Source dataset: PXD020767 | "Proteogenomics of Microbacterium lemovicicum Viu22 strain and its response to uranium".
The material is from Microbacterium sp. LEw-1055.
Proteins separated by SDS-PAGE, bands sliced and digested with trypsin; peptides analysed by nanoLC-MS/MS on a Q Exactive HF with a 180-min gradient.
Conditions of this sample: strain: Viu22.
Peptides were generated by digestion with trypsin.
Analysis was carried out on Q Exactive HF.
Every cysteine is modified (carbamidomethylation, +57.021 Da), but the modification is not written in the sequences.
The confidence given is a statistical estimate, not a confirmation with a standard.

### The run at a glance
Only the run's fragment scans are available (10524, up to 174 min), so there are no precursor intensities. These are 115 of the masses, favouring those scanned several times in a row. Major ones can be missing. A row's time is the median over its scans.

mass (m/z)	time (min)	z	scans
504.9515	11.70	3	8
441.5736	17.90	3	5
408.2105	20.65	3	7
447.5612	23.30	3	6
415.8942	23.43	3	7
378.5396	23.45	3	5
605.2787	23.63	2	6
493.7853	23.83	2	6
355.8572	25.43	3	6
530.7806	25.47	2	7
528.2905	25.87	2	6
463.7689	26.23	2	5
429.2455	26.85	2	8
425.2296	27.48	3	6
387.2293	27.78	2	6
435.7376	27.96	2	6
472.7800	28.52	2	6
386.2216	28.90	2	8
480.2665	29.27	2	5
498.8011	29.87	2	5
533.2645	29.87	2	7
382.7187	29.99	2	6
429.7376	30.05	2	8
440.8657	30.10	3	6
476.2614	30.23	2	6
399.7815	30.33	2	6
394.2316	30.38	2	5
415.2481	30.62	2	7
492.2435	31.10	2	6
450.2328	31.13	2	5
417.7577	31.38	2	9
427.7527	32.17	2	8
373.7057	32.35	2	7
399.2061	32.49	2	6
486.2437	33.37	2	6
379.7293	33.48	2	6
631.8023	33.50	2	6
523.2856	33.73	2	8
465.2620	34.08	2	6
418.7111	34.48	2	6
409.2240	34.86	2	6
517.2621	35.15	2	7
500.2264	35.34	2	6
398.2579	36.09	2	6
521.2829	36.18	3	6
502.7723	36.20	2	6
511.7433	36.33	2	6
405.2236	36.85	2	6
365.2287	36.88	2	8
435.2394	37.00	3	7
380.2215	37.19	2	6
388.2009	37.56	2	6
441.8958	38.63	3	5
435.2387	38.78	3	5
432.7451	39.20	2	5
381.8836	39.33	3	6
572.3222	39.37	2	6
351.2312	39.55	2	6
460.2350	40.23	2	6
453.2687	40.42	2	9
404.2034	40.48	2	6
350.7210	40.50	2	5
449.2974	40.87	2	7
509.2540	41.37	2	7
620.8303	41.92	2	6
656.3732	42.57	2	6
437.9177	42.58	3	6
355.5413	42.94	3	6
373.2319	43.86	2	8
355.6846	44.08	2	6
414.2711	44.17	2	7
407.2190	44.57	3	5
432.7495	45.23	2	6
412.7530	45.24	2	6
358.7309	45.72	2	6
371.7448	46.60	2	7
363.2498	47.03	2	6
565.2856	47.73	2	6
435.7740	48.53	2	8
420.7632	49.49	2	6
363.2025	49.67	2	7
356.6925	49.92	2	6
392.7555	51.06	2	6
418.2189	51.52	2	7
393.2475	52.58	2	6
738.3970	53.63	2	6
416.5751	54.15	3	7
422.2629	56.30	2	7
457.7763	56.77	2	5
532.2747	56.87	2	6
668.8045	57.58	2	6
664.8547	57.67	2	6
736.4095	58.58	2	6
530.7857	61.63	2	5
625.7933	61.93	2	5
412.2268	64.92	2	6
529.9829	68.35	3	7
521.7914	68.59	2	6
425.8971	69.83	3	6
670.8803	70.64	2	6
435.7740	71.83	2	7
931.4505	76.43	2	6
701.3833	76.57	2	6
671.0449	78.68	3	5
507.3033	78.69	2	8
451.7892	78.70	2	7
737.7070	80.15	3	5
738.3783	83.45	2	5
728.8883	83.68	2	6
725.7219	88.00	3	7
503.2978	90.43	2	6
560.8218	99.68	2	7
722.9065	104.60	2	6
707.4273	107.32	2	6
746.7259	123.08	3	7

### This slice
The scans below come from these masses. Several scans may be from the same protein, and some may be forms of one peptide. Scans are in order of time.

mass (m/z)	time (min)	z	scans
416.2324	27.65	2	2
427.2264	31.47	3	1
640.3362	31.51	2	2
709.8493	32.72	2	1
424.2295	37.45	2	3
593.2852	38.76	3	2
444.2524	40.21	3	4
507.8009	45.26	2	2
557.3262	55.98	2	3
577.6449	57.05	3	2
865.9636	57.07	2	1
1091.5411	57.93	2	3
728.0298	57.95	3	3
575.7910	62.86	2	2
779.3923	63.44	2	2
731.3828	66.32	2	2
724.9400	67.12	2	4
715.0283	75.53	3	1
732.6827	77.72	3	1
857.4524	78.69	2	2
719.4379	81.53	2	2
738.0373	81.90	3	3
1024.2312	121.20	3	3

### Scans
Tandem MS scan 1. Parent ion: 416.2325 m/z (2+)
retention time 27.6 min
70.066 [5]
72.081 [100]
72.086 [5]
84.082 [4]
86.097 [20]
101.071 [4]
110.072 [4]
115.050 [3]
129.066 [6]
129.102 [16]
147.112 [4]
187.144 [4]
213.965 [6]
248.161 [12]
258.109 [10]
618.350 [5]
Fragment annotation: 72.08 = imm(V), 86.10 = imm(L/I), 129.10 = y1-H2O, 248.16 = y2, 258.11 = internal-GAE, 129.07 = internal-GA, 618.35 = y6, 84.08 = imm(K-NH3), 147.11 = y1, 101.07 = internal-GA-CO, 115.05 = b2
Potential peptides: {"GGVGAELTK": "99%"}

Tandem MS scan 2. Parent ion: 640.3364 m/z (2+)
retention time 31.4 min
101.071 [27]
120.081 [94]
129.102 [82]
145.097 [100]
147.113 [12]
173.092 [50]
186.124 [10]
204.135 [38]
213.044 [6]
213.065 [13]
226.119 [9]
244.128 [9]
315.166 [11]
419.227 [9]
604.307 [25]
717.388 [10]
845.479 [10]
Fragment annotation: 145.10 = a2, 120.08 = imm(F), 129.10 = y1-H2O, 173.09 = b2, 204.14 = y2, 101.07 = imm(Q), 604.31 = y6, 147.11 = y1, 315.17 = y3-NH3, 845.48 = y8, 717.39 = y7, 186.12 = y2-H2O, 244.13 = internal-DK, 419.23 = y4
Potential peptides: {"TAFDKLNASQGK": "99%"}

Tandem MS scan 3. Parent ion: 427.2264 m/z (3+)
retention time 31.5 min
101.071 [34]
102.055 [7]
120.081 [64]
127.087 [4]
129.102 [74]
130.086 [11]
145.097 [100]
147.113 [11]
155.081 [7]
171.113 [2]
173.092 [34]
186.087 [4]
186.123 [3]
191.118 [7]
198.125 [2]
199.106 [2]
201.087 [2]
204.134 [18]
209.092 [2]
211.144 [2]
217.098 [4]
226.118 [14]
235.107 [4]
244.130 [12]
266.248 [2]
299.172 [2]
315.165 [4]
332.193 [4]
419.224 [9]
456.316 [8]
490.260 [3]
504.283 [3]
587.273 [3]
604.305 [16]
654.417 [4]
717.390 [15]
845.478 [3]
The same neutral mass as scan 2, in a different charge state and at about the same time. The peaks in common include scan 2's b2, y1, y2, y4, y6, y7 and y8.
Fragment annotation: 145.10 = a2, 129.10 = y1-H2O, 120.08 = imm(F), 173.09 = b2, 101.07 = imm(Q), 204.13 = y2, 604.31 = y6, 717.39 = y7, 244.13 = internal-DK, 147.11 = y1, 130.09 = y1-NH3, 419.22 = y4, 155.08 = b2-H2O, 186.09 = internal-NA, 315.17 = y3-NH3, 332.19 = y3, 490.26 = y5, 504.28 = internal-FDKL, 587.27 = y6-NH3, 186.12 = y2-H2O, 845.48 = y8, 299.17 = internal-LNA
Potential peptides: {"TAFDKLNASQGK": "99%"}

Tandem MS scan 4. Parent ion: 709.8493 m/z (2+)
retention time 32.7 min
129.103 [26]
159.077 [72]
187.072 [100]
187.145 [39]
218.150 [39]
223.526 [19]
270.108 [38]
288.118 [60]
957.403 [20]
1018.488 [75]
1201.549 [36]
Fragment annotation: 187.07 = b2, 1018.49 = y9, 159.08 = a2, 288.12 = b3, 218.15 = y2, 270.11 = b3-H2O, 1201.55 = b11, 129.10 = y1-H2O
Potential peptides: {"DATIYDRPGPDAK": "90%"}

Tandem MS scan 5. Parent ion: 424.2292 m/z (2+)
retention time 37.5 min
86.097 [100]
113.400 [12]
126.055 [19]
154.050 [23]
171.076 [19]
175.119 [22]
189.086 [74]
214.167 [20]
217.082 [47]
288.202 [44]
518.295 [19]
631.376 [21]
Fragment annotation: 86.10 = imm(L/I), 189.09 = a2, 217.08 = b2, 288.20 = y2, 175.12 = y1, 631.38 = y5, 518.30 = y4
Potential peptides: {"SEITELR": "85%"}

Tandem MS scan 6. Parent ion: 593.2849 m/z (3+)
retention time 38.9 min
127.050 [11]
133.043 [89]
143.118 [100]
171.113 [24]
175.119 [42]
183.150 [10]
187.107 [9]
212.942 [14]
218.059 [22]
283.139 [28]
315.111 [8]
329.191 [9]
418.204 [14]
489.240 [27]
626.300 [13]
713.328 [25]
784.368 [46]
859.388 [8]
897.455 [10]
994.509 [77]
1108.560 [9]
Fragment annotation: 143.12 = a2, 133.04 = imm(C(cam)), 994.51 = y10, 784.37 = y8, 175.12 = y1, 283.14 = internal-PAN, 489.24 = y5, 713.33 = y7, 171.11 = b2, 218.06 = internal-CG, 418.20 = y4, 626.30 = y6, 897.46 = y9, 1108.56 = y11, 315.11 = internal-CGP
Potential peptides: {"AVCGPANNPLASHAGADR": "99%"}

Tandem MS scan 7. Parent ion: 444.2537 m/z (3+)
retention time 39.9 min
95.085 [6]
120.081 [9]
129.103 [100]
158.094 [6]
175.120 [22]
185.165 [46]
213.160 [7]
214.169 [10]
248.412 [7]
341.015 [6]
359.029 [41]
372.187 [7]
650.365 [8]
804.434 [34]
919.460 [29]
Fragment annotation: 185.17 = a2, 804.43 = y7, 919.46 = y8, 175.12 = y1, 650.37 = y5, 213.16 = b2, 372.19 = internal-AKDG, 158.09 = y1-NH3
Potential peptides: {"LVAKDGPYAQLR": "90%"}

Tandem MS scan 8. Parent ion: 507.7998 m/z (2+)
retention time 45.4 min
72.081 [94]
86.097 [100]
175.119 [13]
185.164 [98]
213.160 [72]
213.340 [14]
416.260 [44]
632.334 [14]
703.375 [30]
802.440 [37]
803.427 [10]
Fragment annotation: 86.10 = imm(L/I), 185.16 = a2, 72.08 = imm(V), 213.16 = b2, 416.26 = y4, 802.44 = y8, 703.38 = y7, 632.33 = y6, 175.12 = y1
Potential peptides: {"VLVATDVAAR": "99%"}

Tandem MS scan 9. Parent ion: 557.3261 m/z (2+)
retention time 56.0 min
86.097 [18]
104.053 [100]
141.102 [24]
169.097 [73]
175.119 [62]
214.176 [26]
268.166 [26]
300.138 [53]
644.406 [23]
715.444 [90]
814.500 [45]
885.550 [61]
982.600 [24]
Fragment annotation: 104.05 = imm(M), 715.44 = y6, 169.10 = internal-PA, 175.12 = y1, 885.55 = y8, 300.14 = b3, 268.17 = internal-PAV, 141.10 = internal-PA-CO, 982.60 = y9, 644.41 = y5, 86.10 = imm(L/I)
Potential peptides: {"MPAVAELVKR": "99%"}

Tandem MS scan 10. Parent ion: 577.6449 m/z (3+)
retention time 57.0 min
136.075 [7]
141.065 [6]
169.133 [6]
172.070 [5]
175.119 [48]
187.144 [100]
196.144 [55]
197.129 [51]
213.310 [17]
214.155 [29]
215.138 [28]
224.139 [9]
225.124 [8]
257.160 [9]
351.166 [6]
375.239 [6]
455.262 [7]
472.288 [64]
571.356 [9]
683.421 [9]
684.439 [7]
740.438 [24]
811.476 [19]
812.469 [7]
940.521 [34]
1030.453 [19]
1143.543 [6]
Fragment annotation: 472.29 = y4, 175.12 = y1, 214.16 = a2, 1030.45 = b9-NH3, 257.16 = y2-NH3, 571.36 = y5, 224.14 = b2-H2O, 225.12 = b2-NH3, 455.26 = y4-NH3, 136.08 = imm(Y), 684.44 = y6, 375.24 = y3, 1143.54 = b10-NH3
Potential peptides: {"QLGNYGREEIVPTVR": "90%"}
Probably co-isolated: TLEAGPQLVRA (2+), giving 215.14 = b2, 683.42 = y6, 740.44 = y7, 811.48 = y8, 940.52 = y9

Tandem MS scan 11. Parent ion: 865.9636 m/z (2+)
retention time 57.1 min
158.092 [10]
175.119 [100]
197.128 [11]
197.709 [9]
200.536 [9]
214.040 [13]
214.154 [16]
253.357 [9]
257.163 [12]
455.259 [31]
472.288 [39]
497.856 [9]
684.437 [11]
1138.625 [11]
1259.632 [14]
The same neutral mass as scan 10, in a different charge state and at about the same time. Recurring here: that scan's y1, y4 and y6.
Fragment annotation: 175.12 = y1, 472.29 = y4, 455.26 = y4-NH3, 214.15 = a2, 1259.63 = b11, 257.16 = y2-NH3, 197.13 = internal-VP, 684.44 = y6, 1138.63 = y10-NH3, 158.09 = y1-NH3
Potential peptides: {"QLGNYGREEIVPTVR": "60%"}

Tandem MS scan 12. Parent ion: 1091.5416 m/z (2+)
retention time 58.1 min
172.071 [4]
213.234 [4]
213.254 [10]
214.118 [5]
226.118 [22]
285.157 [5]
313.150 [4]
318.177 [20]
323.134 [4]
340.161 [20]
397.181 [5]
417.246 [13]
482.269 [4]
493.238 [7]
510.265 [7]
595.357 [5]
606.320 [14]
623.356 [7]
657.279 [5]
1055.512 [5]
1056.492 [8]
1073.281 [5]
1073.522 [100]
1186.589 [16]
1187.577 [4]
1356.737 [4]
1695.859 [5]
Fragment annotation: 1073.52 = y11, 226.12 = internal-PQ, 340.16 = b4-H2O, 318.18 = y4, 1186.59 = y12, 417.25 = y5, 1056.49 = y11-NH3, 510.27 = internal-PQNGL, 657.28 = internal-PTNTNE, 1055.51 = y11-H2O, 397.18 = internal-PQNG, 1695.86 = y17, 214.12 = b2, 285.16 = internal-NGL, 313.15 = internal-PTN, 172.07 = internal-NG
Potential peptides: {"VNGSEPQNGLIPTNTNEVGGGK": "90%"}

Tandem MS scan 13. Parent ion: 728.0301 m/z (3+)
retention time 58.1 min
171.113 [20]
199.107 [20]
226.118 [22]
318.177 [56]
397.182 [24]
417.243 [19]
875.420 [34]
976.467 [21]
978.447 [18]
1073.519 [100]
Same neutral mass as scan 12, at another charge and at about the same time. Shared peaks include that scan's y4, y5 and y11.
Fragment annotation: 1073.52 = y11, 318.18 = y4, 875.42 = y9, 397.18 = internal-PQNG, 226.12 = internal-PQ, 976.47 = y10, 171.11 = internal-GL, 199.11 = internal-PT, 417.24 = y5
Potential peptides: {"VNGSEPQNGLIPTNTNEVGGGK": "60%"}

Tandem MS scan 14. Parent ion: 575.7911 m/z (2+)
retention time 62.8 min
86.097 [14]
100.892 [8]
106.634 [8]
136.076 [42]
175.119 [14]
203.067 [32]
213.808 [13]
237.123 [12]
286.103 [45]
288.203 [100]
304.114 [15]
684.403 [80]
Fragment annotation: 288.20 = y2, 684.40 = y6, 286.10 = b3-H2O, 136.08 = imm(Y), 203.07 = b2, 304.11 = b3, 86.10 = imm(L/I), 175.12 = y1
Potential peptides: {"SDTYPAIDIR": "99%"}

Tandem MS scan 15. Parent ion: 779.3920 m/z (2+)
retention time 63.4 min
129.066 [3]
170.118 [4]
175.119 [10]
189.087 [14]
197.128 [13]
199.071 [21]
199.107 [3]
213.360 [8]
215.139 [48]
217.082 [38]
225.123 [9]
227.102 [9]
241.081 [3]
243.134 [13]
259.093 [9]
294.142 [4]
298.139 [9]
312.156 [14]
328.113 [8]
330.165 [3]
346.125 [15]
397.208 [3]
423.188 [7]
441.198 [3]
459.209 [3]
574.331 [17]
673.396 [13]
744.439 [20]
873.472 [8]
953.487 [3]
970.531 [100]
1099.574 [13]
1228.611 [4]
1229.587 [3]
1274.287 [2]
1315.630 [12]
Fragment annotation: 970.53 = y9, 215.14 = a2, 217.08 = internal-SE, 199.07 = internal-SE-H2O, 744.44 = y7, 574.33 = y5, 346.13 = internal-SEE, 189.09 = internal-SE-CO, 312.16 = b3-H2O, 243.13 = b2, 1099.57 = y10, 673.40 = y6, 1315.63 = y12, 175.12 = y1, 227.10 = internal-EP, 259.09 = internal-EE, 225.12 = b2-H2O, 298.14 = internal-PEA, 328.11 = internal-SEE-H2O, 873.47 = y8, 1228.61 = y11, 241.08 = internal-EE-H2O, 459.21 = b4, 199.11 = internal-EP-CO, 441.20 = b4-H2O, 330.17 = b3, 953.49 = y9-NH3, 397.21 = internal-PEAV
Potential peptides: {"EISEEPEAVANTIR": "99%"}

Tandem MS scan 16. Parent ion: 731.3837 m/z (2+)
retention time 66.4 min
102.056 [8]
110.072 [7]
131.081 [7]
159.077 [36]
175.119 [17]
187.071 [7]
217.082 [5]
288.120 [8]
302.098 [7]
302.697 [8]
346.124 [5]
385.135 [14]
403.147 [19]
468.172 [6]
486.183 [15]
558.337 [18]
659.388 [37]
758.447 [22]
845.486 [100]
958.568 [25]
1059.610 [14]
Fragment annotation: 845.49 = y8, 659.39 = y6, 159.08 = b2, 958.57 = y9, 758.45 = y7, 403.15 = b4, 558.34 = y5, 175.12 = y1, 486.18 = b5-H2O, 385.14 = b4-H2O, 1059.61 = y10, 102.06 = imm(E), 288.12 = b3, 187.07 = internal-GE, 131.08 = a2, 302.10 = internal-GED, 346.12 = internal-EDT, 217.08 = internal-DT
Potential peptides: {"TGEDTISVTGNVLR": "99%"}

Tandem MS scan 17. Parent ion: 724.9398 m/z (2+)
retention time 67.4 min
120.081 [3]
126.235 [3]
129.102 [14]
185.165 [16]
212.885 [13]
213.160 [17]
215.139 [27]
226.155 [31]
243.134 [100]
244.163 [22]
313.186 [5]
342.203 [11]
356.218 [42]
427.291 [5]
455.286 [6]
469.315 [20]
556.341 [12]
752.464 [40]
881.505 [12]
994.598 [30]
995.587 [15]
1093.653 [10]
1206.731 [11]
Fragment annotation: 243.13 = b2, 356.22 = b3, 752.46 = y7, 226.16 = y2-H2O, 994.60 = y9, 215.14 = a2, 244.16 = y2, 469.32 = y4, 213.16 = internal-LV, 185.17 = internal-LV-CO, 129.10 = y1-H2O, 881.51 = y8, 556.34 = y5, 342.20 = internal-ELV, 1206.73 = y11, 1093.65 = y10, 455.29 = b4, 313.19 = internal-SPK, 427.29 = a4
Potential peptides: {"IELVLEPVSPKPK": "99%"}

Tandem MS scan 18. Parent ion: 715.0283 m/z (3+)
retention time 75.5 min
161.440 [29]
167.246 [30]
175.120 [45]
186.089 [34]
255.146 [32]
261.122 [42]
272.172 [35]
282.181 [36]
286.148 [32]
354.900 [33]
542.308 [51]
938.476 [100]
Fragment annotation: 938.48 = y10, 542.31 = y6, 175.12 = y1, 261.12 = b2, 282.18 = internal-PLA, 272.17 = y2, 186.09 = internal-GQ, 255.15 = y2-NH3
Potential peptides: {"YPLALGQGNFGSPGNQGAAAPR": "60%"}

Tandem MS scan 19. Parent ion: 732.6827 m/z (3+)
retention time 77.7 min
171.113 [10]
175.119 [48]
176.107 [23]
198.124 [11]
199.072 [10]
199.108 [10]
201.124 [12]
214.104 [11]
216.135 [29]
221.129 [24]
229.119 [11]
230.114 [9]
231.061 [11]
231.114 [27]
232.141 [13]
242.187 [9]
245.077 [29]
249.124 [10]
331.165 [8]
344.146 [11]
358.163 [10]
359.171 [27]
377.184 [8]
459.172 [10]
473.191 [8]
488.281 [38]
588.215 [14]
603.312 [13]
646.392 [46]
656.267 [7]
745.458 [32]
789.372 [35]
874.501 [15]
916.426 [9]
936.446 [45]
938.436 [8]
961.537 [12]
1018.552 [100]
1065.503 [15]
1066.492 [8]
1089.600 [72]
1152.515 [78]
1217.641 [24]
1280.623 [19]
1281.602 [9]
Fragment annotation: 1152.52 = y10, 175.12 = y1, 936.45 = y8, 488.28 = y4, 789.37 = y7, 216.14 = b2, 1280.62 = y11, 1065.50 = y9, 603.31 = y5, 344.15 = internal-DDL, 198.12 = b2-H2O, 358.16 = y6-NH3++, 199.11 = b2-NH3, 459.17 = internal-DDLD, 916.43 = b8, 473.19 = internal-DLDE, 331.17 = b3
Potential peptides: {"SKDDLDELKSEFGEDELAR": "99%"}
Probably co-isolated: FTQAGSEVSTLLGR (2+), giving 232.14 = y2, 249.12 = b2, 377.18 = b3, 646.39 = y6, 745.46 = y7, 874.50 = y8, 961.54 = y9, 1018.55 = y10, 1089.60 = y11

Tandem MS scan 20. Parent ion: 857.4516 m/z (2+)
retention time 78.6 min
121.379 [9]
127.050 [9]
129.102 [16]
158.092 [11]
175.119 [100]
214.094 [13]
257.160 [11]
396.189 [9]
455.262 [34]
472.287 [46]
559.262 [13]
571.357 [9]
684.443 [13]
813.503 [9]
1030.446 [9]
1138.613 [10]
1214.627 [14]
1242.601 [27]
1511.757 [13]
Against scan 10, the neutral mass is about 17.02 Da lighter. Shared peaks include that scan's y1, y4, y5 and y6.
Fragment annotation: 175.12 = y1, 472.29 = y4, 455.26 = y4-NH3, 1242.60 = b11, 684.44 = y6, 559.26 = b5, 257.16 = y2-NH3, 158.09 = y1-NH3, 1138.61 = y10-NH3, 1030.45 = b9, 396.19 = b4, 571.36 = y5
Potential peptides: {"(-17.03)-QLGNYGREEIVPTVR": "90%"}

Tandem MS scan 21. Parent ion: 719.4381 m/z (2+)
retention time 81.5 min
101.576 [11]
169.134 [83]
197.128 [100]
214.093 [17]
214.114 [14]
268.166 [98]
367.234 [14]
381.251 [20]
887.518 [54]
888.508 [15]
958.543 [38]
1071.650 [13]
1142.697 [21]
Fragment annotation: 197.13 = b2, 268.17 = internal-PVA, 169.13 = a2, 887.52 = y8, 958.54 = y9, 1142.70 = y11, 381.25 = internal-PVAI, 367.23 = b4, 1071.65 = y10
Potential peptides: {"VPVAIAPNLTTTLK": "90%"}

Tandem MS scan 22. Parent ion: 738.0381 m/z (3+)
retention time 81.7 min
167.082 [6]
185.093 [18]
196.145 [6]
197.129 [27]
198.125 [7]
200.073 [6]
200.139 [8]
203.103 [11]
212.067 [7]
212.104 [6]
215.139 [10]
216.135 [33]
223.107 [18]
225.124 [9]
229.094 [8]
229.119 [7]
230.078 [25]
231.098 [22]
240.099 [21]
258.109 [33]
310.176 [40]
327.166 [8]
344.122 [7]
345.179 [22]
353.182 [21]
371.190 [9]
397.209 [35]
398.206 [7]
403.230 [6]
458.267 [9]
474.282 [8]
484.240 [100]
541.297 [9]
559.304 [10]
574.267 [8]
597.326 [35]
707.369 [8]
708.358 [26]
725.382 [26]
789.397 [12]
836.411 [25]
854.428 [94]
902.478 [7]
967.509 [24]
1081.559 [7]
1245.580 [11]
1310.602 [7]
Fragment annotation: 484.24 = y4, 854.43 = y7, 310.18 = y2, 597.33 = y5, 397.21 = y3, 216.14 = b2, 258.11 = internal-EQ, 197.13 = internal-LT-H2O, 725.38 = y6, 708.36 = y6-NH3, 230.08 = internal-DN, 836.41 = y7-H2O, 967.51 = y8, 231.10 = internal-TE, 345.18 = b3, 240.10 = internal-EQ-H2O, 353.18 = internal-IEQ-H2O, 185.09 = internal-TT-H2O, 789.40 = b7, 1245.58 = b11, 203.10 = internal-TT, 215.14 = internal-LT, 559.30 = b5, 458.27 = b4, 371.19 = internal-IEQ, 541.30 = b5-H2O, 327.17 = b3-H2O, 229.09 = internal-NN, 707.37 = y6-H2O, 902.48 = b8, 1310.60 = y11, 344.12 = internal-DNN, 198.13 = b2-H2O, 1081.56 = y9, 229.12 = internal-ID
Potential peptides: {"SKELTTEIDNNIEQISSYK": "99%"}

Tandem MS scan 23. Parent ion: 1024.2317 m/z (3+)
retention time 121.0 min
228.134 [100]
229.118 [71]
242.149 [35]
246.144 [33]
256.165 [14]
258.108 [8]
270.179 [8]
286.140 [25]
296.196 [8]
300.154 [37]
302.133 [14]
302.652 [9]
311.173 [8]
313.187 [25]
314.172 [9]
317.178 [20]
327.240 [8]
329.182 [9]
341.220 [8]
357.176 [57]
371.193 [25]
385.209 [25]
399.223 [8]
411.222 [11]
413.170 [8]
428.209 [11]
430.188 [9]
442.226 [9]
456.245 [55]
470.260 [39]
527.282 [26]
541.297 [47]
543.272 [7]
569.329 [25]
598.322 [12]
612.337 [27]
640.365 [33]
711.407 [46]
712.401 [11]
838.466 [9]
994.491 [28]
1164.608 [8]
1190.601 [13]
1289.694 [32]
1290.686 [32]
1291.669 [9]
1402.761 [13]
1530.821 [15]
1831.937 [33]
Fragment annotation: 228.13 = y2-H2O, 229.12 = y2-NH3, 456.25 = b5, 711.41 = b8, 300.15 = y3-NH3, 242.15 = internal-AAV, 246.14 = y2, 640.37 = b7, 527.28 = y5-H2O, 385.21 = b4, 371.19 = internal-DAIA, 569.33 = b6, 313.19 = internal-IAQ, 286.14 = internal-VDA, 317.18 = y3, 256.17 = internal-AIA, 302.13 = internal-SVD, 314.17 = internal-VVD, 329.18 = internal-LQS, 296.20 = internal-PVV, 399.22 = internal-VDAI, 341.22 = internal-VLQ, 311.17 = internal-LQS-H2O, 270.18 = b3
Potential peptides: {"AVVDAIAAVPTGAGDRPIEPVVLQSVDIAQV": "90%"}

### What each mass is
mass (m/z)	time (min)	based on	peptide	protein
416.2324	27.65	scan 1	GGVGAELTK	-
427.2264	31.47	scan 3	TAFDKLNASQGK	dnaK
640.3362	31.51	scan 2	TAFDKLNASQGK	dnaK
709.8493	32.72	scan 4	DATIYDRPGPDAK	-
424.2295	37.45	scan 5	SEITELR	KRT10 of Homo sapiens (or a close relative), a contaminant
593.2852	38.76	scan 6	AVCGPANNPLASHAGADR	-
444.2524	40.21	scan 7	LVAKDGPYAQLR	rplB
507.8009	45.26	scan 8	VLVATDVAAR	a variant or close relative of RNA helicase (A0A147EZJ6)
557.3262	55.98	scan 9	MPAVAELVKR	a variant or close relative of dnaK
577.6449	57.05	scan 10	QLGNYGREEIVPTVR	-
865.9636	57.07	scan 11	QLGNYGREEIVPTVR (uncertain)	-
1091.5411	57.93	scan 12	VNGSEPQNGLIPTNTNEVGGGK	-
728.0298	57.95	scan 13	VNGSEPQNGLIPTNTNEVGGGK (uncertain)	-
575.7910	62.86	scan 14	SDTYPAIDIR	Fe-S cluster assembly protein SufB (A0A147F5H7)
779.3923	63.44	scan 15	EISEEPEAVANTIR	-
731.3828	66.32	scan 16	TGEDTISVTGNVLR	-
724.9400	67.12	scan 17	IELVLEPVSPKPK	-
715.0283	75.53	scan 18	YPLALGQGNFGSPGNQGAAAPR (uncertain)	gyrA, if the peptide is right
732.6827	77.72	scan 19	SKDDLDELKSEFGEDELAR	-
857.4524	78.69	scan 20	(-17.03)-QLGNYGREEIVPTVR	-
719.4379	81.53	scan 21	VPVAIAPNLTTTLK	-
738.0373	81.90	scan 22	SKELTTEIDNNIEQISSYK	KRT10 of Homo sapiens (or a close relative), a contaminant
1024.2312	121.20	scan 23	AVVDAIAAVPTGAGDRPIEPVVLQSVDIAQV	-

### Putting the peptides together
- Scans 2, 3 and 9: 2 peptides of Chaperone protein DnaK (dnaK, A0A147F7I9, Microbacterium testaceum) or of its close relatives.
- Scans 5 and 22: 2 peptides of Keratin, type I cytoskeletal 10 (KRT10, P13645, Homo sapiens), a common contaminant. These scans cover residues 344-369 of its 584 residues.